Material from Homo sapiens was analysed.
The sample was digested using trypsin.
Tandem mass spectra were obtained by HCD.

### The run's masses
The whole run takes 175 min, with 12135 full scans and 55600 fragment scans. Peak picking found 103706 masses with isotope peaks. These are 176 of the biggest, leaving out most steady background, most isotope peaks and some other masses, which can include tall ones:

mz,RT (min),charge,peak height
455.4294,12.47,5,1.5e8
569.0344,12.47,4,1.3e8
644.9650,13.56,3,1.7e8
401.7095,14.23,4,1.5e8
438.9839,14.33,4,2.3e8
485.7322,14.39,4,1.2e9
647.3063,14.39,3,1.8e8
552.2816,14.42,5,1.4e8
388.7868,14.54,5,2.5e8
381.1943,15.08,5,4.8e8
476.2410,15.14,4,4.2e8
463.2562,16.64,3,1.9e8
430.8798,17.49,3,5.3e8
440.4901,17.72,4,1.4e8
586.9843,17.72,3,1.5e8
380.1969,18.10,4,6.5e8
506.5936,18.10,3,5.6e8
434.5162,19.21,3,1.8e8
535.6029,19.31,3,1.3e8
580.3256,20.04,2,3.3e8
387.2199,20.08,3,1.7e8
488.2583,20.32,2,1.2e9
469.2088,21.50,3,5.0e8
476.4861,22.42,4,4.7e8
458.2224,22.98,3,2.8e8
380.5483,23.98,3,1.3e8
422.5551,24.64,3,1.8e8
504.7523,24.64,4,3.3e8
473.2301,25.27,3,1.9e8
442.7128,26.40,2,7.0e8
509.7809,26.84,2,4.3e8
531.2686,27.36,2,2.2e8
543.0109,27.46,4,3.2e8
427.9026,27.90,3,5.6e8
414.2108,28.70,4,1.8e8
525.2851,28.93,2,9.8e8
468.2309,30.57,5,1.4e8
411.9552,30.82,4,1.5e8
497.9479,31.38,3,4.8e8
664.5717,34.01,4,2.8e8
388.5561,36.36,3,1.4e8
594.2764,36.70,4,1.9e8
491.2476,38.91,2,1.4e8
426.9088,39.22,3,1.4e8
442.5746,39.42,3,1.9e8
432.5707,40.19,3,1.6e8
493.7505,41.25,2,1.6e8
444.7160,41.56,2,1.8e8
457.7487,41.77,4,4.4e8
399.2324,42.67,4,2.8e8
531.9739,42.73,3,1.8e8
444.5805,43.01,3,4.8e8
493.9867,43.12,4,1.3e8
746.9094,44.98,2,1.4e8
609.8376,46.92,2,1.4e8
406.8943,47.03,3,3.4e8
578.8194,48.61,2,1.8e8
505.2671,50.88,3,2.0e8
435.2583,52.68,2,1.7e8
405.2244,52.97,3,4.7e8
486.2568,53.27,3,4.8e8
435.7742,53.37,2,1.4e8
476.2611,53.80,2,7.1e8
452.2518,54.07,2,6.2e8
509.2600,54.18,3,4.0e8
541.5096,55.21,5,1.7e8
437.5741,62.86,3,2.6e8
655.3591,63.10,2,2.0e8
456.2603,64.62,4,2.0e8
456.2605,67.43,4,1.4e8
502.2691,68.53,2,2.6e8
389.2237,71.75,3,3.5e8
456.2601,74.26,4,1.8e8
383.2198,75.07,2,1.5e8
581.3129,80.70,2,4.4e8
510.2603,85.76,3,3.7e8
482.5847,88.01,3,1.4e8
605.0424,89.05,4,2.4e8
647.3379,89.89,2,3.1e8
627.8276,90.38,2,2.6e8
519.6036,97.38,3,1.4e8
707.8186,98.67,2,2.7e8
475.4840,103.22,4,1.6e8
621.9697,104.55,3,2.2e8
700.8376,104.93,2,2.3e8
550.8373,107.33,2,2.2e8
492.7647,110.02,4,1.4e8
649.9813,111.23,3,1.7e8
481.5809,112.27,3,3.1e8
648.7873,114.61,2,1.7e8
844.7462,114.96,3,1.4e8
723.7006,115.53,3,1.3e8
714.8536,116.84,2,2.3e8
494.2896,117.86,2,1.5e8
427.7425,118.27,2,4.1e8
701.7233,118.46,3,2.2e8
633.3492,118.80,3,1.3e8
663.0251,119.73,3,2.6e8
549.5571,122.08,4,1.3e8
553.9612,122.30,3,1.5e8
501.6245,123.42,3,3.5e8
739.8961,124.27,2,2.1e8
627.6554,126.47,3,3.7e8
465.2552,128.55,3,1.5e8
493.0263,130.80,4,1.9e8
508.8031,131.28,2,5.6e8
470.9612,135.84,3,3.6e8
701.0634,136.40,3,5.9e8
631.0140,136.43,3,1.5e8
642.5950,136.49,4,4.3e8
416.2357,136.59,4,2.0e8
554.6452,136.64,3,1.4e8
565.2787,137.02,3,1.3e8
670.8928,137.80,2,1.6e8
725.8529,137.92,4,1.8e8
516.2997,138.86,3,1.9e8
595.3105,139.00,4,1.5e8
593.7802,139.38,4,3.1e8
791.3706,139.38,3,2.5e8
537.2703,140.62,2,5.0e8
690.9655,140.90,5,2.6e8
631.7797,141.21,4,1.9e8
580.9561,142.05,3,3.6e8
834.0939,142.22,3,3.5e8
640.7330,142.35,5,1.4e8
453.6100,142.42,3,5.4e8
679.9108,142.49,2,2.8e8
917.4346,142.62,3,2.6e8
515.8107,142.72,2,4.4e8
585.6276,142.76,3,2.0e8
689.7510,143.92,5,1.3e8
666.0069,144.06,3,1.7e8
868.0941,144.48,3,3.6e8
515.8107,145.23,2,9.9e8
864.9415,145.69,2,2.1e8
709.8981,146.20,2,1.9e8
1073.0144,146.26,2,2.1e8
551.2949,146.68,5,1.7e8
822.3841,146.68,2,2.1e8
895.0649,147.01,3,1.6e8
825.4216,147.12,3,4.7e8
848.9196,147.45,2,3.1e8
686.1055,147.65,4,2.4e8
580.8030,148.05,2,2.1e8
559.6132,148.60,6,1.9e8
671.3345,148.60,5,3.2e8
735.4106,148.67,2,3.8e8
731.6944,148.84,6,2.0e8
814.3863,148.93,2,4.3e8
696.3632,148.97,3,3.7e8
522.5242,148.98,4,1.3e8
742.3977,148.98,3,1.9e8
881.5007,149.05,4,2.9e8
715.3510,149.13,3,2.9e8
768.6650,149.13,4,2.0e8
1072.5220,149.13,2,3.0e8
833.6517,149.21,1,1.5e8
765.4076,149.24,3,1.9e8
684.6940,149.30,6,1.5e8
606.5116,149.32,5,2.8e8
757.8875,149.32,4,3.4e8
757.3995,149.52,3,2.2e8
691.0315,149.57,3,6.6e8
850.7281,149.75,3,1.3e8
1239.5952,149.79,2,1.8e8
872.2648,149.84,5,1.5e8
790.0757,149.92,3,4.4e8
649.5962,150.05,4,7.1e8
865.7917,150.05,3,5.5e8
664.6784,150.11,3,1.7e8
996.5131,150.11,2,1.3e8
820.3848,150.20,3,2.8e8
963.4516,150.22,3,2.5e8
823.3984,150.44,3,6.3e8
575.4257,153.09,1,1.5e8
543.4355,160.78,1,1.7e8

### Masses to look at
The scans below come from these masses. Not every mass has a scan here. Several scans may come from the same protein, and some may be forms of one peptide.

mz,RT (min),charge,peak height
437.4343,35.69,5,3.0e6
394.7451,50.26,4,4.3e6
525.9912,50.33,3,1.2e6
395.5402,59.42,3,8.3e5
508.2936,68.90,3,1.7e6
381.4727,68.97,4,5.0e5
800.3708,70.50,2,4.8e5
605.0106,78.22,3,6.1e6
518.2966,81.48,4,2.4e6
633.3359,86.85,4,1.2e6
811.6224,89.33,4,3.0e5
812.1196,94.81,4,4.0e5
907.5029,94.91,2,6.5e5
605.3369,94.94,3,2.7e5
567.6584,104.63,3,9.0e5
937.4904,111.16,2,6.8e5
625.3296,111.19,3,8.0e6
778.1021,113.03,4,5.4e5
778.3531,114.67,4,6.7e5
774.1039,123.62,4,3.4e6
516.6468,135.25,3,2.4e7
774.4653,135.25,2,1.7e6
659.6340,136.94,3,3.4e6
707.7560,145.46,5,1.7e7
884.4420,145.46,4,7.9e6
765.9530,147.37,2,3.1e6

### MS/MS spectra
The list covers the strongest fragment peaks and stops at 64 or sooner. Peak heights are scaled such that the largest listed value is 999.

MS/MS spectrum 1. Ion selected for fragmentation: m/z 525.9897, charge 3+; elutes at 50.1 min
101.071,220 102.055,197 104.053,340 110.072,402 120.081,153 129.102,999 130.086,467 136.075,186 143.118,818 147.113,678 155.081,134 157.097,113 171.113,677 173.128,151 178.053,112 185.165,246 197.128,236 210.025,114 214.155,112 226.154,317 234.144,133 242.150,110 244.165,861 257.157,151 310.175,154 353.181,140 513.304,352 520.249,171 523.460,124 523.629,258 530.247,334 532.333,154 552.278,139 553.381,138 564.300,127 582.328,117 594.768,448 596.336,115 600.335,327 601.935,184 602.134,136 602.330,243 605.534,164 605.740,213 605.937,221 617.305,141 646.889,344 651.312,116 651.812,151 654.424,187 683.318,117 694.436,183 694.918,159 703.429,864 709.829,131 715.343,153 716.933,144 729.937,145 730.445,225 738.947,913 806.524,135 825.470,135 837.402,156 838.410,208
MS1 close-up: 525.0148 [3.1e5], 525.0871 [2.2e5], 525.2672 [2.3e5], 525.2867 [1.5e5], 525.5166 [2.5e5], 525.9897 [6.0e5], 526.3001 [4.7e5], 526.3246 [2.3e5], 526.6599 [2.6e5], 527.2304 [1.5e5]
Leading candidate: VAIIRTPPKSPATPK
Confidence in the match: secure
Competing matches: none in contention
Identified fragments: y1-H2O = 129.102 | y14(2+) = 738.947 | y13(2+) = 703.429 | y2 = 244.165 | a2 = 143.118 | y1 = 147.113 | b2 = 171.113 | y1-NH3 = 130.086 | y5 = 513.304 | y12(2+) = 646.889 | y6 = 600.335 | y2-H2O = 226.154 | y14-H2O(2+) M+1 = 730.445 | b6 = 654.424 | y13-NH3(2+) = 694.918 | b10(2+) = 532.333 | y5(2+) = 257.157 | y14-H2O(2+) = 729.937 | b5 = 553.381 | y6-H2O = 582.328

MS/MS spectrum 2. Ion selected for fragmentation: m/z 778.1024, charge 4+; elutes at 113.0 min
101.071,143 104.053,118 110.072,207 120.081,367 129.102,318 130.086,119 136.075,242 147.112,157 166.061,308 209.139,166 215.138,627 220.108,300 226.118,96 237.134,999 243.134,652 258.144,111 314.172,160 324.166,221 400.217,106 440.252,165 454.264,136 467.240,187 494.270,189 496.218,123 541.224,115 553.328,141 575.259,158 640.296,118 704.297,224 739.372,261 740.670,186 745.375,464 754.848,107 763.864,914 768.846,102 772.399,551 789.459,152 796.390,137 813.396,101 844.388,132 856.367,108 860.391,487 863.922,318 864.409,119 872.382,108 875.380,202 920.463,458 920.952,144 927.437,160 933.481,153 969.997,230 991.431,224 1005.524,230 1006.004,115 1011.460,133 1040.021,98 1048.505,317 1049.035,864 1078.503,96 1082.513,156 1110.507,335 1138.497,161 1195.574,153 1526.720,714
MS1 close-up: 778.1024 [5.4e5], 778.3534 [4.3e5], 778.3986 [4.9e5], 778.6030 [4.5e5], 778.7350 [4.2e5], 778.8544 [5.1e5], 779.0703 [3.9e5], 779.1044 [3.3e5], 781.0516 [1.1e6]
Leading candidate: LEATQDMTPSSKAPQEADAFMGVESGHM[+15.9949]K
Confidence in the match: probable
Competing matches: none in contention
Identified fragments: b2 = 243.134 | a2 = 215.138 | y8 = 860.391 | Imm-F = 120.081 | y21(2+) = 1110.507 | y1-H2O = 129.102 | y7-CH4SO = 739.372 | y6 = 704.297 | y9 = 991.431 | Imm-H = 110.072 | y16(2+) = 875.380 | y21(3+) = 740.670 | y10 = 1138.497 | y9-CH4SO = 927.437 | b3 = 314.172 | y5 = 575.259 | y1 = 147.112 | Imm-Q = 101.071 | y8-CH4SO = 796.390 | y9(2+) = 496.218 | y1-NH3 = 130.086 | b6-H2O = 640.296 | Imm-M = 104.053 | PQEAD internal = 541.224 | y24(3+) = 856.367 | b8-H2O = 872.382 | PSSK internal = 400.217 | y21-CH4SO(2+) = 1078.503

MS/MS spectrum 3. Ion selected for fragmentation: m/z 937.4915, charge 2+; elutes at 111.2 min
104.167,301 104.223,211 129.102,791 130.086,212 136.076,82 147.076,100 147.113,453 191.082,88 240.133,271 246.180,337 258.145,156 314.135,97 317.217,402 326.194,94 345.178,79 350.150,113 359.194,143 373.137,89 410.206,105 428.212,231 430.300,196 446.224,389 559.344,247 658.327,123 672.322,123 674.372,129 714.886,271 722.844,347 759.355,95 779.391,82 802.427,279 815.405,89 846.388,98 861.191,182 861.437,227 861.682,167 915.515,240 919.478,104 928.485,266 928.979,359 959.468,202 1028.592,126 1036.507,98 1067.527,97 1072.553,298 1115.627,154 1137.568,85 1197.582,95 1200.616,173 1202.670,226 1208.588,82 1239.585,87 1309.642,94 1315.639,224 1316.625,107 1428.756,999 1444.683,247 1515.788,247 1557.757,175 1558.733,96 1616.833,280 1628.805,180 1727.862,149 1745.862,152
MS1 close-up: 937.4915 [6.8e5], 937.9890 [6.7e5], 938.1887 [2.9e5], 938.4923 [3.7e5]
Leading candidate: KETSPESSLIQDEIAVK
Confidence in the match: secure
Competing matches: none in contention
Identified fragments: y13 = 1428.756 | y1-H2O = 129.102 | y1 = 147.113 | y3 = 317.217 | b4 = 446.224 | p-NH3(2+) = 928.979 | b13(2+) = 722.844 | y2 = 246.180 | b10 = 1072.553 | y15 = 1616.833 | y7 = 802.427 | y13(2+) = 714.886 | b2-H2O = 240.133 | p-H2O(2+) = 928.485 | y14 = 1515.788 | y5 = 559.344 | b13 = 1444.683 | y8 = 915.515 | b4-H2O = 428.212 | y11 = 1202.670 | b12 = 1315.639 | y1-NH3 = 130.086 | b9 = 959.468 | y4 = 430.300 | b15 = 1628.805 | b14 = 1557.757 | b11 = 1200.616 | b2 = 258.145 | y10 = 1115.627 | y16 = 1745.862 | b16 = 1727.862 | b3 = 359.194 | y6 = 674.372 | y9 = 1028.592 | b6 = 672.322 | b12(2+) = 658.327 | b8 = 846.388 | SPE internal = 314.135 | b7 = 759.355 | QDE internal = 373.137 | b14(2+) = 779.391

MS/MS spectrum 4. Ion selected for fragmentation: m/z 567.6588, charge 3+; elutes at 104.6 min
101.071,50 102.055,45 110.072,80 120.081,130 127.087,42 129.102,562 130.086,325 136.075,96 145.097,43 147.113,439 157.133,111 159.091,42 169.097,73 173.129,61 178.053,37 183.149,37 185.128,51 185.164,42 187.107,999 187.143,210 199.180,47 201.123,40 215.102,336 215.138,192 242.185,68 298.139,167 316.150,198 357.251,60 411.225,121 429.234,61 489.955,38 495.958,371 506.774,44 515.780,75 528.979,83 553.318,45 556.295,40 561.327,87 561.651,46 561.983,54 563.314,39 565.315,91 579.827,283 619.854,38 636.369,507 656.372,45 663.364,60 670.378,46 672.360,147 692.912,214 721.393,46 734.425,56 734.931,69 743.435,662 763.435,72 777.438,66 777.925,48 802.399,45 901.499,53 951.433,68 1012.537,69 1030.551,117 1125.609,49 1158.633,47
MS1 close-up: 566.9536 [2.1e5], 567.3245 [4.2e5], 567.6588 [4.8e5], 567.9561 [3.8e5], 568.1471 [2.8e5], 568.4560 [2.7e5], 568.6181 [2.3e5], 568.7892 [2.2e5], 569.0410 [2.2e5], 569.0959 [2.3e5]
Leading candidate: DVTLLKETERASPIK picked at isotope +1
Confidence in the match: secure
Competing matches: none in contention
Identified fragments: a2 = 187.107 | y13(2+) = 743.435 | y1-H2O = 129.102 | y11(2+) = 636.369 | y1 = 147.113 | y13(3+) = 495.958 | b2 = 215.102 | y1-NH3 = 130.086 | y10(2+) = 579.827 | y12(2+) = 692.912 | TL-CO internal = 187.143 | b3 = 316.150 | TL internal = 215.138 | b3-H2O = 298.139 | b12(2+) = 672.360 | b4-H2O = 411.225 | y9 = 1030.551 | y14(3+) = 528.979 | y9(2+) = 515.780 | y13-H2O(2+) M+1 = 734.931 | y2-H2O = 242.185 | b4 = 429.234 | VT-CO internal = 173.129 | y3 = 357.251 | y13-H2O(2+) = 734.425 | p-NH3(3+) M+1 = 561.983 | p-NH3(3+) = 561.651 | Imm-E = 102.055 | y9-H2O(2+) = 506.774 | VT internal = 201.123

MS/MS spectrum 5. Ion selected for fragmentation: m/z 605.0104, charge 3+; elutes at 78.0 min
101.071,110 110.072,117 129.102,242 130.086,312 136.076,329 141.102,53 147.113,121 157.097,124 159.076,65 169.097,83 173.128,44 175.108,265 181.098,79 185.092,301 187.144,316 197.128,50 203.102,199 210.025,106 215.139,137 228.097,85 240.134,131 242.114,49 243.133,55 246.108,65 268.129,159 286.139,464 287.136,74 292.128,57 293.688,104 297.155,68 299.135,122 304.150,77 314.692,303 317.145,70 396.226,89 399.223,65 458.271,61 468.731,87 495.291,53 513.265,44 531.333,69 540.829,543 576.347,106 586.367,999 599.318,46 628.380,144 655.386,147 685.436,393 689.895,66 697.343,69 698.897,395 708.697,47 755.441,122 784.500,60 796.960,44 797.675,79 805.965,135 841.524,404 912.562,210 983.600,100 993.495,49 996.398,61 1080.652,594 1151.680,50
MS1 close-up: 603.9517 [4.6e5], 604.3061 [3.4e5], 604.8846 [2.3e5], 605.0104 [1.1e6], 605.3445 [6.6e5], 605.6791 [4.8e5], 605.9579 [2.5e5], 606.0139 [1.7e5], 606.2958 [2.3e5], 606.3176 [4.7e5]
Leading candidate: TTTLSGTAPAAGVVPSRVK
Confidence in the match: secure
Competing matches: none in contention
Identified fragments: y5 = 586.367 | y11 = 1080.652 | y11(2+) = 540.829 | b3-H2O = 286.139 | y8 = 841.524 | y15(2+) = 698.897 | y6 = 685.436 | TL-CO internal = 187.144 | y1-NH3 = 130.086 | b2-H2O = 185.092 | a2 = 175.108 | y1-H2O = 129.102 | y9 = 912.562 | b2 = 203.102 | y14(2+) = 655.386 | TL internal = 215.139 | y17(2+) = 805.965 | APA internal = 240.134 | GV internal = 157.097 | y16(2+) = 755.441 | y1 = 147.113 | y12(2+) = 576.347 | y5(2+) = 293.688 | y10 = 983.600 | PAAGV internal = 396.226 | SGT-H2O internal = 228.097 | AP internal = 169.097 | b3 = 304.150 | SGTA internal = 317.145 | PAAG internal = 297.155 | y15-H2O(2+) = 689.895 | SGT internal = 246.108 | b4-H2O = 399.223 | GT internal = 159.076 | y7 = 784.500 | AP-CO internal = 141.102 | PAAGVV internal = 495.291 | VP internal = 197.128 | y12 = 1151.680 | y17-H2O(2+) = 796.960

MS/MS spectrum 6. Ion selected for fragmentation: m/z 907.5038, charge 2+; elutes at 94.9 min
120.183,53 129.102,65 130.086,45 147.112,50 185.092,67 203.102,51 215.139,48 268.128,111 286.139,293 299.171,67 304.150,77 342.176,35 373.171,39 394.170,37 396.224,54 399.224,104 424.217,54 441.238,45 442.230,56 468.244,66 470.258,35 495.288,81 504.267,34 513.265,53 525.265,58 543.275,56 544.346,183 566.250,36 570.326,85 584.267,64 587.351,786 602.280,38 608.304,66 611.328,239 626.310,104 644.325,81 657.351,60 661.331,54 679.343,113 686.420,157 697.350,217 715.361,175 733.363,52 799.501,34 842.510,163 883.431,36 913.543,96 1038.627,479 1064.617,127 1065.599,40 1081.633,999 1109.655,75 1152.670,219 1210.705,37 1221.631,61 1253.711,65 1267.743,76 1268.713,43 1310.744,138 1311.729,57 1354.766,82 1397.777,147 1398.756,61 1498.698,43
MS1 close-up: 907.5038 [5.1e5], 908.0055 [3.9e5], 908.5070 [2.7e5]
Relative to scan 5, the neutral mass is about 0.98 Da heavier. Shared peaks include that scan's b2, b3 and y1. Shifted by that mass: scan 5's y5 to 587.351, y6 to 686.420, y8 to 842.510, y9 to 913.543, y11 to 1081.633.
Leading candidate: TTTLSGTAPAAGVVPSR[+0.9840]VK
Confidence in the match: probable
Competing matches: none in contention
Identified fragments: y11 = 1081.633 | y5 = 587.351 | b3-H2O = 286.139 | y12 = 1152.670 | b8-H2O = 715.361 | y8 = 842.510 | y6 = 686.420 | y15 = 1397.777 | y14 = 1310.744 | y11-NH3 = 1064.617 | b4-H2O = 399.224 | y9 = 913.543 | y5-NH3 = 570.326 | PAAGVV internal = 495.288 | b7-H2O = 644.325 | b3 = 304.150 | b2-H2O = 185.092 | AAGV internal = 299.171 | y1-H2O = 129.102 | y13 = 1253.711 | b6-H2O = 543.275 | PAAGV internal = 396.224 | b8 = 733.363 | b2 = 203.102 | y1 = 147.112 | TL internal = 215.139 | y1-NH3 = 130.086 | PSR[+0.9840] internal = 342.176 | b5 = 504.267

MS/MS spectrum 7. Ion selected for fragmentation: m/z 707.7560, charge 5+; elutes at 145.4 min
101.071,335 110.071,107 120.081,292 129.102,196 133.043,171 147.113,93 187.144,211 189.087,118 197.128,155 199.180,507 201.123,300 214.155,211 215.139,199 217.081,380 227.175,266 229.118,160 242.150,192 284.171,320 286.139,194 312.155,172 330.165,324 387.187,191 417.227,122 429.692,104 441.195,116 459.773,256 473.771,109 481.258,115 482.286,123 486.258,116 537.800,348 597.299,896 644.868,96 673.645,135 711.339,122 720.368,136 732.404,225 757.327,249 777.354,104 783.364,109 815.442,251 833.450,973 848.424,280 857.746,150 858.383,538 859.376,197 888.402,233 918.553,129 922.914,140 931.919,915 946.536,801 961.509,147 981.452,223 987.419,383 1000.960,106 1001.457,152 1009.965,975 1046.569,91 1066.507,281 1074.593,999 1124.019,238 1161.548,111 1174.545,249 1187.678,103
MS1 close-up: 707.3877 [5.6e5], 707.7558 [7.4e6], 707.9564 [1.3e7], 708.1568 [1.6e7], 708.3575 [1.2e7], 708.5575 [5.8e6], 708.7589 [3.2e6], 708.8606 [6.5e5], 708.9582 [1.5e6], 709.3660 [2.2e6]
Leading candidate: LLFRSDTLQITDLGVSGAREEFVETC[+57.0215]PSEHK
Confidence in the match: secure
Competing matches: none in contention
Identified fragments: b9 = 1074.593 | y18(2+) = 1009.965 | b7 = 833.450 | y16(2+) = 931.919 | y5 = 597.299 | b8 = 946.536 | y7 = 858.383 | a2 = 199.180 | y8 = 987.419 | DT internal = 217.081 | b9(2+) = 537.800 | Imm-Q = 101.071 | DTL internal = 330.165 | y2 = 284.171 | DL-CO internal = 201.123 | Imm-F = 120.081 | y19(2+) = 1066.507 | b2 = 227.175 | b7-H2O = 815.442 | y6 = 757.327 | y21(2+) = 1174.545 | y20(2+) = 1124.019 | y15(2+) = 888.402 | b6 = 732.404 | y17(2+) = 981.452 | TL-CO internal = 187.144 | LQ-CO internal = 214.155 | TL internal = 215.139 | y1-H2O = 129.102 | DLG internal = 286.139 | LQ internal = 242.150 | TDLG internal = 387.187 | DTL-H2O internal = 312.155 | Imm-C(cam) = 133.043 | DL internal = 229.118 | TL-H2O internal = 197.128 | y18-NH3(2+) = 1001.457 | y16-H2O(2+) = 922.914 | y18(3+) = 673.645 | y19(3+) = 711.339 | b7(2+) = 417.227 | DT-CO internal = 189.087 | b8(2+) = 473.771 | y21(3+) = 783.364 | Imm-H = 110.071 | y18-H2O(2+) = 1000.960 | y7(2+) = 429.692 | b10 = 1187.678 | b11(2+) = 644.868 | y1 = 147.113

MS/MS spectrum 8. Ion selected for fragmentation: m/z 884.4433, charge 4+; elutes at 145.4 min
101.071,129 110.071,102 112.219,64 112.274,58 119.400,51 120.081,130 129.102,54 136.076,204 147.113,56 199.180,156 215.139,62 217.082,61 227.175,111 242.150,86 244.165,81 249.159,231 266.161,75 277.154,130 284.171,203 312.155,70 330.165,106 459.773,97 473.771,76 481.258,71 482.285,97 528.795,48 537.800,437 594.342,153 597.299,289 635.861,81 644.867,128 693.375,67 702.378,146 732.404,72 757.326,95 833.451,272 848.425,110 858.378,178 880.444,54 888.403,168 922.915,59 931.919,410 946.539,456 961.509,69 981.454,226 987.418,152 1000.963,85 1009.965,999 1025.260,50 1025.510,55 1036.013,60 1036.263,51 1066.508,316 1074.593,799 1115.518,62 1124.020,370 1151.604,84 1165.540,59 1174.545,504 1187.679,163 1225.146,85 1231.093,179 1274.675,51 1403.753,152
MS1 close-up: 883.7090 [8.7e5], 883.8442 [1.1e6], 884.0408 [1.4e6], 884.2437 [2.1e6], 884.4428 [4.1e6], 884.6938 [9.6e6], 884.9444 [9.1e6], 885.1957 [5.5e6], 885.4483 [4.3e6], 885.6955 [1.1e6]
Same neutral mass as scan 7, at another charge and at about the same time. Shared peaks include that scan's y8, y15(2+), y16(2+), y17(2+), y18(2+), y19(2+), y20(2+) and y21(2+).
Leading candidate: LLFRSDTLQITDLGVSGAREEFVETC[+57.0215]PSEHK
Confidence in the match: secure
Competing matches: none in contention
Identified fragments: y18(2+) = 1009.965 | b9 = 1074.593 | y21(2+) = 1174.545 | b8 = 946.539 | b9(2+) = 537.800 | y16(2+) = 931.919 | y20(2+) = 1124.020 | y19(2+) = 1066.508 | y5 = 597.299 | b7 = 833.451 | y17(2+) = 981.454 | y2 = 284.171 | y22(2+) = 1231.093 | y7 = 858.378 | y15(2+) = 888.403 | b10 = 1187.679 | a2 = 199.180 | b10(2+) = 594.342 | y8 = 987.418 | b12 = 1403.753 | b12(2+) = 702.378 | Imm-F = 120.081 | Imm-Q = 101.071 | b11(2+) = 644.867 | b2 = 227.175 | DTL internal = 330.165 | Imm-H = 110.071 | y6 = 757.326 | LQ internal = 242.150 | b22(2+) = 1225.146 | y18-H2O(2+) = 1000.963 | b21(2+) = 1151.604 | b11-H2O(2+) = 635.861 | b8(2+) = 473.771 | y2-H2O = 266.161 | b6 = 732.404 | DTL-H2O internal = 312.155 | b12-H2O(2+) = 693.375 | TL internal = 215.139 | DT internal = 217.082 | y16-H2O(2+) = 922.915 | y21-H2O(2+) = 1165.540 | y1 = 147.113 | y1-H2O = 129.102 | b23(2+) = 1274.675 | b9-H2O(2+) = 528.795

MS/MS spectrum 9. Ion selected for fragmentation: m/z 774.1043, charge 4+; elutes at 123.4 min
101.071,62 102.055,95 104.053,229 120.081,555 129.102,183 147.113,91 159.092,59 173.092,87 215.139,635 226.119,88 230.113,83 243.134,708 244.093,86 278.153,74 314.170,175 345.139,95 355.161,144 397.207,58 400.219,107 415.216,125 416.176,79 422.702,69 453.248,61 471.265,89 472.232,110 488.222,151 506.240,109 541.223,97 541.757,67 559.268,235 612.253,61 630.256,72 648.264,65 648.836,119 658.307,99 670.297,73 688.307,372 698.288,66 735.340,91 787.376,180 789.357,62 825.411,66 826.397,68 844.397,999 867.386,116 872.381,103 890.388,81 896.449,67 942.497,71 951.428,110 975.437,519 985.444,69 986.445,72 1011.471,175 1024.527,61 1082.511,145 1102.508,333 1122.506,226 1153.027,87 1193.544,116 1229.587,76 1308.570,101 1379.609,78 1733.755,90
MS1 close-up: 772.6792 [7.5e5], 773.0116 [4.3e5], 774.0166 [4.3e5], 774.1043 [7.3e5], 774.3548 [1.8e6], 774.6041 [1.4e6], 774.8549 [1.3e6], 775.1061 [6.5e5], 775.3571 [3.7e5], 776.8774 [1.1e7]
Compared with scan 2, this peptide measures about 15.99 Da lighter. Shared peaks include that scan's b2, b3 and y1. Shifted by that mass, divided by the ion's charge: scan 2's y5 to 559.268, y6 to 688.307, y8 to 844.397, y9 to 975.437, y9(2+) to 488.222.
Leading candidate: LEATQDMTPSSKAPQEADAFMGVESGHMK
Confidence in the match: secure
Competing matches: none in contention
Identified fragments: y8 = 844.397 | b2 = 243.134 | a2 = 215.139 | Imm-F = 120.081 | y9 = 975.437 | y6 = 688.307 | y21(2+) = 1102.508 | y5 = 559.268 | Imm-M = 104.053 | y10 = 1122.506 | y1-H2O = 129.102 | y7 = 787.376 | b3 = 314.170 | y9(2+) = 488.222 | PQE internal = 355.161 | b4 = 415.216 | y16(2+) = 867.386 | y11 = 1193.544 | y4 = 472.232 | PSSK internal = 400.219 | b8-H2O = 872.381 | y12 = 1308.570 | b6 = 658.307 | PQEAD internal = 541.223 | Imm-E = 102.055 | TQD internal = 345.139 | y1 = 147.113 | y21(3+) = 735.340 | y16 = 1733.755 | PQ internal = 226.119 | AT internal = 173.092 | y22(2+) = 1153.027 | QD internal = 244.093 | TQ internal = 230.113 | b8 = 890.388 | ATQD internal = 416.176 | y13 = 1379.609 | y2 = 278.153 | y6-H2O = 670.297 | b19(2+) = 986.445 | y8(2+) = 422.702 | Imm-Q = 101.071 | b4-H2O = 397.207

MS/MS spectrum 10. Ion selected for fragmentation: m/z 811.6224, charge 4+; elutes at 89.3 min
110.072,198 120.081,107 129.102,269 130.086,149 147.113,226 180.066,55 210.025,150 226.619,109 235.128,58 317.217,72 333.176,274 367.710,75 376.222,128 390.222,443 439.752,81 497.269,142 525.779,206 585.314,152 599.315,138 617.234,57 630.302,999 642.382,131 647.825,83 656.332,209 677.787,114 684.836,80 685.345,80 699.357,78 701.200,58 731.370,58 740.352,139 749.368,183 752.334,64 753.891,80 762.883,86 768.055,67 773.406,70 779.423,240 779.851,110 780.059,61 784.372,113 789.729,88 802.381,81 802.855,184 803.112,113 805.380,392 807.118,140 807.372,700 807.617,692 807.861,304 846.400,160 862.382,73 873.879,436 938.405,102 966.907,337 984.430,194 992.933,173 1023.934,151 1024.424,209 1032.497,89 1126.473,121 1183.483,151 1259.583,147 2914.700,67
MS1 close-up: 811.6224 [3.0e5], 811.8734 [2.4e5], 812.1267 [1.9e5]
Leading candidate: QMRILHVN[+0.9840]GFNGEGGEEDPQAARSNSDGEK
Confidence in the match: probable
Competing matches: none in contention
Identified fragments: y12(2+) = 630.302 | p-NH3(4+) = 807.372 | p-NH3(4+) M+1 = 807.617 | b6(2+) = 390.222 | y17(2+) = 873.879 | y19(2+) = 966.907 | y15-H2O(2+) = 807.861 | y3 = 333.176 | y1-H2O = 129.102 | b6 = 779.423 | y1 = 147.113 | b11(2+) = 656.332 | b9(2+) = 525.779 | Imm-H = 110.072 | b18-NH3(2+) = 984.430 | b13(2+) = 749.368 | b18(2+) = 992.933 | y20(2+) = 1023.934 | y23(2+) = 1183.483 | y1-NH3 = 130.086 | y12 = 1259.583 | b8(2+) = 497.269 | p-H2O(4+) = 807.118 | b13-H2O(2+) = 740.352 | b10(2+) = 599.315 | b5 = 642.382 | Imm-F = 120.081 | y18(2+) = 938.405 | b11-NH3(2+) = 647.825 | b7(2+) = 439.752 | b12(2+) = 684.836 | b16-NH3(2+) = 862.382 | y14(2+) = 752.334

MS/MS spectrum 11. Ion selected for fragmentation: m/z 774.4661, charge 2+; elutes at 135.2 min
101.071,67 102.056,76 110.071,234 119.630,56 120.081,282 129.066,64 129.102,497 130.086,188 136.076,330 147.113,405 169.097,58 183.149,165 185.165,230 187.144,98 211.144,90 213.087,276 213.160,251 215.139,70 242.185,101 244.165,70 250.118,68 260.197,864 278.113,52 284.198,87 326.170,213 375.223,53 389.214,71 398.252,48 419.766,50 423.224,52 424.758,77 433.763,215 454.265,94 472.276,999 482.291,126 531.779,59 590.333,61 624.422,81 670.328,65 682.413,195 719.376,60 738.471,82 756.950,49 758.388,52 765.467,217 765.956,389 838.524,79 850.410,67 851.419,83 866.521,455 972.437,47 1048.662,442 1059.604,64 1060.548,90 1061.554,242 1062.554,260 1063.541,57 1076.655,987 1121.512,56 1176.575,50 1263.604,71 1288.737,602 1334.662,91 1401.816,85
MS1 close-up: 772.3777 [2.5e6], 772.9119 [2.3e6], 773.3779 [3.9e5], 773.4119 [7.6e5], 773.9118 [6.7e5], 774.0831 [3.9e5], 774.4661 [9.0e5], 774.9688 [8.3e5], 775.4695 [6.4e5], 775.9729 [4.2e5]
Leading candidate: QLRLINQPLPDLK
Confidence in the match: secure
Competing matches: none in contention
Identified fragments: y4 = 472.276 | b9 = 1076.655 | y2 = 260.197 | b11 = 1288.737 | y1-H2O = 129.102 | b7 = 866.521 | a9 = 1048.662 | y1 = 147.113 | p-NH3(2+) = 765.956 | PD internal = 213.087 | p-H2O(2+) = 765.467 | b7(2+) = 433.763 | LPD internal = 326.170 | y6 = 682.413 | y1-NH3 = 130.086 | PL-CO internal = 183.149 | b8(2+) = 482.291 | y2-H2O = 242.185 | y4-H2O = 454.265 | PL internal = 211.144 | b12 = 1401.816 | b5 = 624.422 | a7 = 838.524 | b7-H2O(2+) = 424.758 | a1 = 101.071 | y3 = 375.223 | PLPD internal = 423.224 | b3 = 398.252

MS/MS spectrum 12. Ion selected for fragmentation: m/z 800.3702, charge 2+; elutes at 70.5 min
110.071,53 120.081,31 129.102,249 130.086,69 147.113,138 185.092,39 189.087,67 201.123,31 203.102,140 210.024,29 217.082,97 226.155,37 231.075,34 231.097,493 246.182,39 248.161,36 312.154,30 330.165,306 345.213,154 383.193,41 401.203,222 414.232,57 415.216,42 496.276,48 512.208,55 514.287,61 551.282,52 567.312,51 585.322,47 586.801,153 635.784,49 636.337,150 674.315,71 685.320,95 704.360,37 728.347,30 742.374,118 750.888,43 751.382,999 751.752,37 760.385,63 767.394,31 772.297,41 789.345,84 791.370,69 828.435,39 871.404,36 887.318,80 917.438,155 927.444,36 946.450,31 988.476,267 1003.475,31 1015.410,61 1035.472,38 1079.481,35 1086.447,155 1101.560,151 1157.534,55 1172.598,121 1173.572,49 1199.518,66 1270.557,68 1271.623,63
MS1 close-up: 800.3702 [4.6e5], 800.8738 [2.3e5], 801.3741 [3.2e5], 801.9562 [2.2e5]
Leading candidate: TEVALAKDMES[+79.9663]PTK
Confidence in the match: secure
Competing matches: none in contention
Identified fragments: p-H3PO4(2+) = 751.382 | b2 = 231.097 | b3 = 330.165 | y9-H3PO4 = 988.476 | y1-H2O = 129.102 | b4 = 401.203 | y8-H3PO4 = 917.438 | y9 = 1086.447 | y3 = 345.213 | y11-H3PO4(2+) = 586.801 | y10-H3PO4 = 1101.560 | y12-H3PO4(2+) = 636.337 | a2 = 203.102 | y1 = 147.113 | y11-H3PO4 = 1172.598 | y12(2+) = 685.320 | y7-H3PO4 = 789.345 | y7 = 887.318 | y6-H3PO4 = 674.315 | p-H2O(2+) = 791.370 | y1-NH3 = 130.086 | y11 = 1270.557 | y10 = 1199.518 | b5 = 514.287 | y8 = 1015.410 | y4-H3PO4 = 414.232 | b11-H3PO4 = 1157.534 | y4 = 512.208 | y10-H3PO4(2+) = 551.282 | b6-H2O = 567.312 | y11(2+) = 635.784 | b5-H2O = 496.276 | b6 = 585.322 | b4-H2O = 383.193 | y6 = 772.297 | b8 = 828.435 | y2 = 248.161 | b3-H2O = 312.154

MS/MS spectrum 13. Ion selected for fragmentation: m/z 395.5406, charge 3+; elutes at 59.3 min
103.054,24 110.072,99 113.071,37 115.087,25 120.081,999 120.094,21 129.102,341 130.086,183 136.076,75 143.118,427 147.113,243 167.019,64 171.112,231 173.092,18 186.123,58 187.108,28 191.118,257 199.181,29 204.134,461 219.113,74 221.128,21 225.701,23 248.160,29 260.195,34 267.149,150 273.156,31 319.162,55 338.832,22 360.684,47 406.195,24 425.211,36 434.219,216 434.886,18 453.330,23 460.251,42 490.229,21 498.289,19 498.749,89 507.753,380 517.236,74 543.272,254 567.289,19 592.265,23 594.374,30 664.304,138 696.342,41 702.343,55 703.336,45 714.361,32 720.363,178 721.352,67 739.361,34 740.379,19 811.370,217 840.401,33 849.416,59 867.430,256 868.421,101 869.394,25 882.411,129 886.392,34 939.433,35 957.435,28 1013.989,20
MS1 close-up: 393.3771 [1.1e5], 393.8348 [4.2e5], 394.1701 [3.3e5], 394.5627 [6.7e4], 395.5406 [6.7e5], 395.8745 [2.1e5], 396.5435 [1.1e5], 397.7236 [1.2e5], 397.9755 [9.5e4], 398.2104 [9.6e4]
Leading candidate: VAFFGRTSN[+0.9840]GK
Confidence in the match: secure
Competing matches: none in contention
Identified fragments: Imm-F = 120.081 | y2 = 204.134 | a2 = 143.118 | y9(2+) = 507.753 | y1-H2O = 129.102 | AF-CO internal = 191.118 | y8 = 867.430 | y10(2+) = 543.272 | y1 = 147.113 | b2 = 171.112 | y8(2+) = 434.219 | y1-NH3 = 130.086 | y7 = 720.363 | y9-H2O(2+) = 498.749 | AF internal = 219.113 | b8-NH3 = 849.416 | y2-H2O = 186.123 | y3 = 319.162 | y7(2+) = 360.684 | y7-NH3 = 703.336 | b8-NH3(2+) = 425.211 | y2-NH3 = 187.108 | y4 = 406.195

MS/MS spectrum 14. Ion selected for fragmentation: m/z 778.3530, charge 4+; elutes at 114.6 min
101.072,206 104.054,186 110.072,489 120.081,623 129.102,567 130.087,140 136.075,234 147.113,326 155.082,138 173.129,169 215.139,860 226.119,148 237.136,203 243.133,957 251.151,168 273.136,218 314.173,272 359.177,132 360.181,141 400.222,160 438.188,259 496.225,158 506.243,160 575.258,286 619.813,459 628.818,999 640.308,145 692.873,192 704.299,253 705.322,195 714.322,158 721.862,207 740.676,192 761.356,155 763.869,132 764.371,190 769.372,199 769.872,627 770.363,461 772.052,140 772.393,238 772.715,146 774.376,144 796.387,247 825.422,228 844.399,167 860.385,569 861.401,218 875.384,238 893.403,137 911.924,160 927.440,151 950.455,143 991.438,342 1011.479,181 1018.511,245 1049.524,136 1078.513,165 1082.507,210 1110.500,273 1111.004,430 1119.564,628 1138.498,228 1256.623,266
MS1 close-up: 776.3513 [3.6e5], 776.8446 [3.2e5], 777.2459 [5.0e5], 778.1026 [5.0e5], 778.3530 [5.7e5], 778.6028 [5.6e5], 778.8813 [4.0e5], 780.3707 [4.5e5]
Leading candidate: LEATQDMTPSSKAPQEADAFMGVESGHM[+15.9949]K picked at isotope +1
Confidence in the match: probable
Competing matches: none in contention
Identified fragments: b2 = 243.133 | a2 = 215.139 | Imm-F = 120.081 | y8 = 860.385 | y1-H2O = 129.102 | Imm-H = 110.072 | y21(2+) M+1 = 1111.004 | y9 = 991.438 | y1 = 147.113 | y5 = 575.258 | y21(2+) = 1110.500 | b3 = 314.173 | y6 = 704.299 | y16(2+) = 875.384 | y10 = 1138.498 | Imm-Q = 101.072 | y21(3+) = 740.676 | Imm-M = 104.054 | y21-CH4SO(2+) = 1078.513 | y9(2+) = 496.225 | y9-CH4SO = 927.440 | y6-CH4SO = 640.308 | y1-NH3 = 130.087 | b17(2+) = 893.403

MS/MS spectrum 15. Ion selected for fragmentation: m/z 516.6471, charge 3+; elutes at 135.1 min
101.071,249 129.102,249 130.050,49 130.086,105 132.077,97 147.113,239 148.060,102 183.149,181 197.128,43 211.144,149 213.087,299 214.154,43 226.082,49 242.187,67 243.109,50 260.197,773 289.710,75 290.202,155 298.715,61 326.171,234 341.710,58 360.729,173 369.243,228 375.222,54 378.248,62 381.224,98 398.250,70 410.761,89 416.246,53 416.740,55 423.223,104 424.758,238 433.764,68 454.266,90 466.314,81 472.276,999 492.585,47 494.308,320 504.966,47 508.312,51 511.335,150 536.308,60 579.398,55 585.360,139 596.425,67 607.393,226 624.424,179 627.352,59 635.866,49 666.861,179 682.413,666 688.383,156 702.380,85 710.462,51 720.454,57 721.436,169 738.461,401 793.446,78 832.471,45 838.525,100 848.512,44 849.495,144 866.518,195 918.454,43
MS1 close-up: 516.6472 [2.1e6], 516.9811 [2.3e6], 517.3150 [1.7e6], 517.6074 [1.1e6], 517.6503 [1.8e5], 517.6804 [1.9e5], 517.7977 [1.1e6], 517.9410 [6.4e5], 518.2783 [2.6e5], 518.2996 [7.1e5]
The same neutral mass as scan 11, at another charge and at about the same time. Shared peaks include that scan's b5, b7, b7(2+), y1, y2, y3, y4 and y6.
Leading candidate: QLRLINQPLPDLK
Confidence in the match: secure
Competing matches: none in contention
Identified fragments: y4 = 472.276 | y2 = 260.197 | y6 = 682.413 | b6 = 738.461 | b4-NH3 = 494.308 | PD internal = 213.087 | y1-H2O = 129.102 | a1 = 101.071 | y1 = 147.113 | b7-H2O(2+) = 424.758 | LPD internal = 326.171 | b5-NH3 = 607.393 | b7 = 866.518 | PL-CO internal = 183.149 | b5 = 624.424 | b6-H2O(2+) = 360.729 | b6-NH3 = 721.436 | b4 = 511.335 | PL internal = 211.144 | b7-NH3 = 849.495 | y5 = 585.360 | y1-NH3 = 130.086 | PLPD internal = 423.223 | a7 = 838.525 | b3-NH3 = 381.224 | y4-H2O = 454.266 | y7-NH3 = 793.446 | b3 = 398.250 | b7(2+) = 433.764 | y2-H2O = 242.187 | a5 = 596.425 | PLPDL internal = 536.308 | y6(2+) = 341.710 | b6-H2O = 720.454 | y3 = 375.222 | a6 = 710.462 | NQ internal = 243.109 | b11-H2O(2+) = 635.866 | b7-H2O = 848.512 | a2 = 214.154

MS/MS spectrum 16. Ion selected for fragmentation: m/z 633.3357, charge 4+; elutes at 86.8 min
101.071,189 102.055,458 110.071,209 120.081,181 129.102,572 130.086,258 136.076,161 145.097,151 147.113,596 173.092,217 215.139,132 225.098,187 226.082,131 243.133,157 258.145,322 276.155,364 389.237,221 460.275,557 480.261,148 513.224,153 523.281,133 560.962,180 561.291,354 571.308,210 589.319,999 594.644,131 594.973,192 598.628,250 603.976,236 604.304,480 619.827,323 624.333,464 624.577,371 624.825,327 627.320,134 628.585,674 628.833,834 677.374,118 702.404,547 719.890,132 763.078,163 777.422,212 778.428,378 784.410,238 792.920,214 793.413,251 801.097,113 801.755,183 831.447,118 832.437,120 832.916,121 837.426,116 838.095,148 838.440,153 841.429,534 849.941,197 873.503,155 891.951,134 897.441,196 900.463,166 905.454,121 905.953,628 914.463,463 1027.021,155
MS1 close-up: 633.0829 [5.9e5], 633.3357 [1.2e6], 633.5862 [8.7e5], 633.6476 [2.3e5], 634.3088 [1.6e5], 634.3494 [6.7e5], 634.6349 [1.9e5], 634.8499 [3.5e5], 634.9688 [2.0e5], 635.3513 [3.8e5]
Leading candidate: QNLEIHRRAHLSENELEALEK picked at isotope +1
Confidence in the match: secure
Competing matches: none in contention
Identified fragments: y5 = 589.319 | p-NH3(4+) = 628.833 | p-H2O(4+) = 628.585 | b15-NH3(2+) = 905.953 | y1 = 147.113 | y1-H2O = 129.102 | y4 = 460.275 | y6 = 702.404 | b14-NH3(2+) = 841.429 | b15(2+) = 914.463 | Imm-E = 102.055 | y2 = 276.155 | b10-NH3(2+) = 619.827 | y2-H2O = 258.145 | y1-NH3 = 130.086 | b13-NH3(2+) = 784.410 | y3 = 389.237 | b13(2+) = 792.920 | y5-H2O = 571.308 | Imm-H = 110.071 | b14(2+) = 849.941 | a1 = 101.071 | b2-H2O = 225.098 | y19(3+) = 763.078 | LE internal = 243.133 | b17-NH3(2+) = 1027.021 | LE-CO internal = 215.139 | b12-NH3(2+) = 719.890 | b2-NH3 = 226.082 | b15-H2O(2+) = 905.454 | y7 = 831.447 | y20(3+) = 801.097

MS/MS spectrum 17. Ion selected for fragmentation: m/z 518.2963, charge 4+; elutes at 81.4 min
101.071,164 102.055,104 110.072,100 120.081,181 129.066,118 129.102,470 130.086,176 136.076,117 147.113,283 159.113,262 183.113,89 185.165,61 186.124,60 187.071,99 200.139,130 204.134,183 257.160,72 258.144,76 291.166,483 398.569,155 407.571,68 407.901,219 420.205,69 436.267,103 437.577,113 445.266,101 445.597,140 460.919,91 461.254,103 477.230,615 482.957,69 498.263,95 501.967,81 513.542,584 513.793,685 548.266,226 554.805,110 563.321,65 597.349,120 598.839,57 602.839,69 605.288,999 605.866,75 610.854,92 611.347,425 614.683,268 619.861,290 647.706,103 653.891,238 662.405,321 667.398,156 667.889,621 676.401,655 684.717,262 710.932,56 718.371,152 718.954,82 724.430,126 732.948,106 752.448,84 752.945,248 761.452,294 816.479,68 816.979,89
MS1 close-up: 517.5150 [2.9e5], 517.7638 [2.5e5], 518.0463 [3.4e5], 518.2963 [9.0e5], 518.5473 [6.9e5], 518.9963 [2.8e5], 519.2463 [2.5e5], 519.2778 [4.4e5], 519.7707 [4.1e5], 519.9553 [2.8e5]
Leading candidate: QVYRATHRLLLLGAGESGK picked at isotope +1
Confidence in the match: secure
Competing matches: none in contention
Identified fragments: y7 = 605.288 | p-NH3(4+) = 513.793 | b11(2+) = 676.401 | b11-NH3(2+) = 667.889 | y5 = 477.230 | p-H2O(4+) = 513.542 | y3 = 291.166 | y1-H2O = 129.102 | b10-NH3(2+) = 611.347 | b13(2+) = 761.452 | b10(2+) = 619.861 | y1 = 147.113 | y17(3+) = 614.683 | b13-NH3(2+) = 752.945 | y6 = 548.266 | y2 = 204.134 | y1-NH3 = 130.086 | a1 = 101.071 | b11-H2O(2+) = 667.398 | y8 = 718.371 | a2 = 200.139 | b12-NH3(2+) = 724.430 | GA internal = 129.066 | Imm-Y = 136.076 | b9-NH3(2+) = 554.805 | b12(2+) = 732.948 | Imm-E = 102.055 | y18(3+) = 647.706 | Imm-H = 110.072 | GE internal = 187.071 | b8-NH3(2+) = 498.263 | b10-H2O(2+) = 610.854 | b15-H2O(2+) M+1 = 816.979 | b13-H2O(2+) = 752.448 | y4 = 420.205 | b15-H2O(2+) = 816.479 | b9(2+) = 563.321 | y2-H2O = 186.124

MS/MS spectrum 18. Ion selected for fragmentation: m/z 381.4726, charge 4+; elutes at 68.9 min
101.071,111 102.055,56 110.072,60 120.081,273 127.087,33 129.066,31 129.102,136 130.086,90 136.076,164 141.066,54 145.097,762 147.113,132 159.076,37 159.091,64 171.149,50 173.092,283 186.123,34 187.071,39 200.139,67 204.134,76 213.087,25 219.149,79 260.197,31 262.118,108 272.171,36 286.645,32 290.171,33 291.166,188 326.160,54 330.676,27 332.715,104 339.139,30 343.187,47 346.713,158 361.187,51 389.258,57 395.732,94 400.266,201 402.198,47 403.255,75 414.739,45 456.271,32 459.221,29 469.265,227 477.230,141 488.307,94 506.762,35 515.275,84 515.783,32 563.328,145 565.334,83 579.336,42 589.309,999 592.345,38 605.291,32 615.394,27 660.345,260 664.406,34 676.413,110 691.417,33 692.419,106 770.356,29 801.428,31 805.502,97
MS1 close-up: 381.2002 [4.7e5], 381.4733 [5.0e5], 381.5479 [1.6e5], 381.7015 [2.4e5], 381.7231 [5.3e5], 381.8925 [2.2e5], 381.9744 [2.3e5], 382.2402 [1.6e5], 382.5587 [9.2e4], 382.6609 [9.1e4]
Leading candidate: ATHRLLLLGAGESGK
Confidence in the match: secure
Competing matches: none in contention
Identified fragments: a2 = 145.097 | b2 = 173.092 | y3 = 291.166 | b6(2+) = 346.713 | y5 = 477.230 | y1-H2O = 129.102 | y1 = 147.113 | b6 = 692.419 | b7 = 805.502 | b9(2+) = 488.307 | y1-NH3 = 130.086 | y2 = 204.134 | b7(2+) = 403.255 | Imm-H = 110.072 | Imm-E = 102.055 | y4-H2O = 402.198 | b5 = 579.336 | y2-H2O = 186.123 | b5(2+) = 290.171 | y7 = 605.291 | y5-H2O = 459.221

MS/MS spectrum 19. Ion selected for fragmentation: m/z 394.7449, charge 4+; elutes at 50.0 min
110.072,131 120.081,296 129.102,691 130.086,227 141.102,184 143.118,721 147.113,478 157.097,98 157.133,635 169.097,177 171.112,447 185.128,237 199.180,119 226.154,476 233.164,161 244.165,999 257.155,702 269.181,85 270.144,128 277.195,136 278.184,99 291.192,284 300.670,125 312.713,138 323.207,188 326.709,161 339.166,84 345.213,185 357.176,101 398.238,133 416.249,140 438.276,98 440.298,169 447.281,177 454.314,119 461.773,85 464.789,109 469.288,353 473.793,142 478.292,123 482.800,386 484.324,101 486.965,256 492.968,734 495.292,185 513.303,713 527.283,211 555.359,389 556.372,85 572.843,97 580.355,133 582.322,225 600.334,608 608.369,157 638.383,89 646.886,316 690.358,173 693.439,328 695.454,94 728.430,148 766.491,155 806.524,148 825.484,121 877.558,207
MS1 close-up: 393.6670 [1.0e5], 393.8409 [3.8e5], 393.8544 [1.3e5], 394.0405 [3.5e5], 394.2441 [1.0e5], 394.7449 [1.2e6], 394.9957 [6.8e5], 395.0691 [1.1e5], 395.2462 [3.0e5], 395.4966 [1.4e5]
The same neutral mass as scan 1, at another charge and at about the same time. Shared peaks include that scan's b2, y1, y2, y5, y5(2+), y6 and y12(2+).
Leading candidate: VAIIRTPPKSPATPK
Confidence in the match: secure
Competing matches: none in contention
Identified fragments: y2 = 244.165 | y14(3+) = 492.968 | a2 = 143.118 | y5 = 513.303 | y5(2+) = 257.155 | y1-H2O = 129.102 | AI-CO internal = 157.133 | y6 = 600.334 | y1 = 147.113 | y2-H2O = 226.154 | b2 = 171.112 | y13(3+) = 469.288 | y12(2+) = 646.886 | AI internal = 185.128 | y1-NH3 = 130.086 | y6-H2O = 582.322 | PPK internal = 323.207 | y5-H2O = 495.292 | y3 = 345.213 | PA-CO internal = 141.102 | PA internal = 169.097 | y7 = 728.430 | y4 = 416.249 | b5(2+) = 277.195 | y4-H2O = 398.238 | PAT internal = 270.144 | y6(2+) = 300.670 | y8 = 825.484 | AIIR internal = 454.314 | SPAT internal = 357.176 | IIRT internal = 484.324 | y9(2+) = 461.773

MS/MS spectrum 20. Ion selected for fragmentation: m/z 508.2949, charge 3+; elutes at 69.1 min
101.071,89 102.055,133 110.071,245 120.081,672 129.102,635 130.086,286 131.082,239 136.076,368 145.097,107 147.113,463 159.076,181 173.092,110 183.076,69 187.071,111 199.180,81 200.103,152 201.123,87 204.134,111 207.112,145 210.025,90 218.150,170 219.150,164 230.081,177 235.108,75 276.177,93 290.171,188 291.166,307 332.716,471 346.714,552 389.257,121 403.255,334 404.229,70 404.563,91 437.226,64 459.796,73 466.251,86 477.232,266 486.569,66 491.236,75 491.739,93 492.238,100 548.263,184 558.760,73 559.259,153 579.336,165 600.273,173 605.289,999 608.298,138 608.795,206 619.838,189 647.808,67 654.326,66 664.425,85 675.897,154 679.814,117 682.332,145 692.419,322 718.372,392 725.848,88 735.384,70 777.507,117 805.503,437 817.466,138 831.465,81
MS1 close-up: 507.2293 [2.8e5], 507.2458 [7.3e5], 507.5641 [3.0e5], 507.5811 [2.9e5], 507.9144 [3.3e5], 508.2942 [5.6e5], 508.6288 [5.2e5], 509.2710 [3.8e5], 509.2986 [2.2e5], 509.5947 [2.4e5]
Same neutral mass as scan 18, at another charge and at about the same time. The peaks in common include that scan's b6(2+), b7, b7(2+), y1, y2, y3, y5 and y7.
Leading candidate: ATHRLLLLGAGESGK
Confidence in the match: secure
Competing matches: none in contention
Identified fragments: y7 = 605.289 | y1-H2O = 129.102 | b6(2+) = 346.714 | y1 = 147.113 | b7 = 805.503 | y8 = 718.372 | b7(2+) = 403.255 | b6 = 692.419 | y3 = 291.166 | y1-NH3 = 130.086 | y5 = 477.232 | Imm-H = 110.071 | b5(2+) = 290.171 | y6 = 548.263 | GE-CO internal = 159.076 | b5 = 579.336 | y13(2+) = 675.897 | Imm-E = 102.055 | a7 = 777.507 | GE internal = 187.071 | y2 = 204.134 | b2 = 173.092 | a2 = 145.097 | b4 = 466.251 | a6 = 664.425 | b8(2+) = 459.796

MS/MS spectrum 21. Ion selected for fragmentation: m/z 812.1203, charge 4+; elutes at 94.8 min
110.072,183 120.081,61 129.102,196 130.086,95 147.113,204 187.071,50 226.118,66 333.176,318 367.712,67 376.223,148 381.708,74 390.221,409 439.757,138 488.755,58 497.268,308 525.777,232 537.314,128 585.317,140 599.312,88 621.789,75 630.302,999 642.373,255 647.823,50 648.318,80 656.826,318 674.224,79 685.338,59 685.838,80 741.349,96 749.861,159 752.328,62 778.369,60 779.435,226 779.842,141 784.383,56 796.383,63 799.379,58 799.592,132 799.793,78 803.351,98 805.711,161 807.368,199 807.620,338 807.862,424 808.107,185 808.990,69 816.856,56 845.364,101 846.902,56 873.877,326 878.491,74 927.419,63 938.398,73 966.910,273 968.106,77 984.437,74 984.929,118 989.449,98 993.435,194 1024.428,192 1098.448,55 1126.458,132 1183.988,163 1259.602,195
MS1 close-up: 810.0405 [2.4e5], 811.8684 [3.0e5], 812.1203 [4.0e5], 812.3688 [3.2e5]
Leading candidate: QMRILHVN[+0.9840]GFNGEGGEEDPQAARSNSDGEK picked at isotope +2
Confidence in the match: favoured
Competing matches: QMRILHVNGFN[+0.9840]GEGGEEDPQAARSNSDGEK picked at isotope +2 - outside chance
Identified fragments (first sequence): y12(2+) = 630.302 | b6(2+) = 390.221 | p-NH3(4+) M+1 = 807.620 | y17(2+) = 873.877 | y3 = 333.176 | b8(2+) = 497.268 | y19(2+) = 966.910 | b5 = 642.373 | b9(2+) = 525.777 | b6 = 779.435 | y1 = 147.113 | p-NH3(4+) = 807.368 | y1-H2O = 129.102 | y12 = 1259.602 | Imm-H = 110.072 | b7(2+) = 439.757 | y16(2+) = 845.364 | y1-NH3 = 130.086 | b10(2+) = 599.312 | b11-NH3(2+) M+1 = 648.318 | y12-NH3(2+) = 621.789 | b18-NH3(2+) = 984.437 | b6-NH3(2+) = 381.708 | b7 = 878.491 | y18(2+) = 938.398 | PQ internal = 226.118 | y14(2+) = 752.328 | Imm-F = 120.081 | b8-NH3(2+) = 488.755 | y15(2+) = 816.856 | GE internal = 187.071 | b11-NH3(2+) = 647.823

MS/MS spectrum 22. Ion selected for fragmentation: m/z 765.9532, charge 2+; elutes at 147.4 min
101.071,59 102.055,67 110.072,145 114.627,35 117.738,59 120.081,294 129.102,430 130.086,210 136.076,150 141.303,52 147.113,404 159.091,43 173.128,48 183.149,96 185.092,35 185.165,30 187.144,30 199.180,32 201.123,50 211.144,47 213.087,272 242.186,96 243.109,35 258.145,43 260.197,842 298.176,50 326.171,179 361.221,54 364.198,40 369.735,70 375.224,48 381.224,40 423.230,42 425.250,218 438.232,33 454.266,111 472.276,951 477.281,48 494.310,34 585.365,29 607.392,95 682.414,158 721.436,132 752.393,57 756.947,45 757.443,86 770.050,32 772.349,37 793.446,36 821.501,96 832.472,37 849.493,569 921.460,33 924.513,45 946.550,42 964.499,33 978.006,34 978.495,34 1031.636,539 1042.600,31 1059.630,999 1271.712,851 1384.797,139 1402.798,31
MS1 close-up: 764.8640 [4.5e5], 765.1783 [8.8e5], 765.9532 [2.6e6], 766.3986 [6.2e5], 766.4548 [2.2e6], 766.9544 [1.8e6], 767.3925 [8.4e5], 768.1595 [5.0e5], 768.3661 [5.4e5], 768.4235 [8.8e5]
Against scan 11, this peptide measures about 17.03 Da lighter. Shared peaks include scan 11's y1, y2, y3, y4 and y6. Moved by the same mass, divided by the ion's charge: scan 11's b3 to 381.224, b5 to 607.392, b7 to 849.493, b7(2+) to 425.250, b9 to 1059.630.
Leading candidate: [-17.0265]-QLRLINQPLPDLK
Confidence in the match: secure
Competing matches: none in contention
Identified fragments: b9 = 1059.630 | y4 = 472.276 | b11 = 1271.712 | y2 = 260.197 | b7 = 849.493 | a9 = 1031.636 | y1-H2O = 129.102 | y1 = 147.113 | PD internal = 213.087 | b7(2+) = 425.250 | y1-NH3 = 130.086 | LPD internal = 326.171 | y6 = 682.414 | b12 = 1384.797 | b6 = 721.436 | y4-H2O = 454.266 | a7 = 821.501 | PL-CO internal = 183.149 | y2-H2O = 242.186 | b5 = 607.392 | p-NH3(2+) = 757.443 | Imm-Q = 101.071 | b6(2+) = 361.221 | y3 = 375.224 | b4-NH3 = 477.281 | PL internal = 211.144 | y8 = 924.513 | p-H2O(2+) = 756.947 | b8 = 946.550 | b3 = 381.224 | b3-NH3 = 364.198 | b7-NH3 = 832.472 | y7-NH3 = 793.446 | NQ internal = 243.109 | PD-CO internal = 185.092 | b4 = 494.310 | b9-NH3 = 1042.600 | y5 = 585.365

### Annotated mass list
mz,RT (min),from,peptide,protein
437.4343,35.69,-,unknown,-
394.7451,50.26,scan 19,VAIIRTPPKSPATPK,MAP2
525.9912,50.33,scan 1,VAIIRTPPKSPATPK,MAP2
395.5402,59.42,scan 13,VAFFGRTSN[+0.9840]GK,MFN2
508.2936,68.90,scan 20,ATHRLLLLGAGESGK,GNAS (or a close relative)
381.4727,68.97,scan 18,ATHRLLLLGAGESGK,GNAS (or a close relative)
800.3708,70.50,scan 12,TEVALAKDMES[+79.9663]PTK,MAP4
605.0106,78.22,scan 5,TTTLSGTAPAAGVVPSRVK,MAP4
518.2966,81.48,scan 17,QVYRATHRLLLLGAGESGK picked at isotope +1,GNAS
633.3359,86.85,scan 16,QNLEIHRRAHLSENELEALEK picked at isotope +1,RBM10
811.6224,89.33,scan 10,QMRILHVN[+0.9840]GFNGEGGEEDPQAARSNSDGEK,GNAS
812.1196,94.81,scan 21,QMRILHVN[+0.9840]GFNGEGGEEDPQAARSNSDGEK picked at isotope +2 (uncertain),GNAS
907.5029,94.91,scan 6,TTTLSGTAPAAGVVPSR[+0.9840]VK,MAP4
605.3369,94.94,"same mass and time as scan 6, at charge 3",TTTLSGTAPAAGVVPSR[+0.9840]VK,MAP4
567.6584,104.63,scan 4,DVTLLKETERASPIK picked at isotope +1,MAP4
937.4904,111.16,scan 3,KETSPESSLIQDEIAVK,MAP2
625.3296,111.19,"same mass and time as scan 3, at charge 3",KETSPESSLIQDEIAVK,MAP2
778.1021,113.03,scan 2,LEATQDMTPSSKAPQEADAFMGVESGHM[+15.9949]K,MAP2
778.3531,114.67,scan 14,LEATQDMTPSSKAPQEADAFMGVESGHM[+15.9949]K picked at isotope +1,MAP2
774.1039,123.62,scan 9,LEATQDMTPSSKAPQEADAFMGVESGHMK,MAP2
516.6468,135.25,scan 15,QLRLINQPLPDLK,MAP2
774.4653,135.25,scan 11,QLRLINQPLPDLK,MAP2
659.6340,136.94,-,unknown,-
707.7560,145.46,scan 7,LLFRSDTLQITDLGVSGAREEFVETC[+57.0215]PSEHK,MAP2
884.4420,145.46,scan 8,LLFRSDTLQITDLGVSGAREEFVETC[+57.0215]PSEHK,MAP2
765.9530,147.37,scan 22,[-17.0265]-QLRLINQPLPDLK,MAP2

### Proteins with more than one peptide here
- Scans 1, 2, 3, 7, 8, 9, 11, 14, 15, 19 and 22: 5 peptides of Microtubule-associated protein 2 (MAP2, P11137). These scans cover residues 1072-1100, 1152-1168, 1248-1278 and 1644-1671 of its 1827 residues.
- Scans 4, 5, 6 and 12: 3 peptides of Microtubule-associated protein 4 (MAP4, P27816). These scans cover residues 270-283, 347-361 and 872-890 of its 1152 residues.
- Scans 10, 17, 18, 20 and 21: 3 peptides of Guanine nucleotide-binding protein G(s) subunit alpha isoforms short (GNAS, P63092). These scans cover residues 35-53 and 59-88 of its 394 residues. 1 of the peptides could also come from a close relative.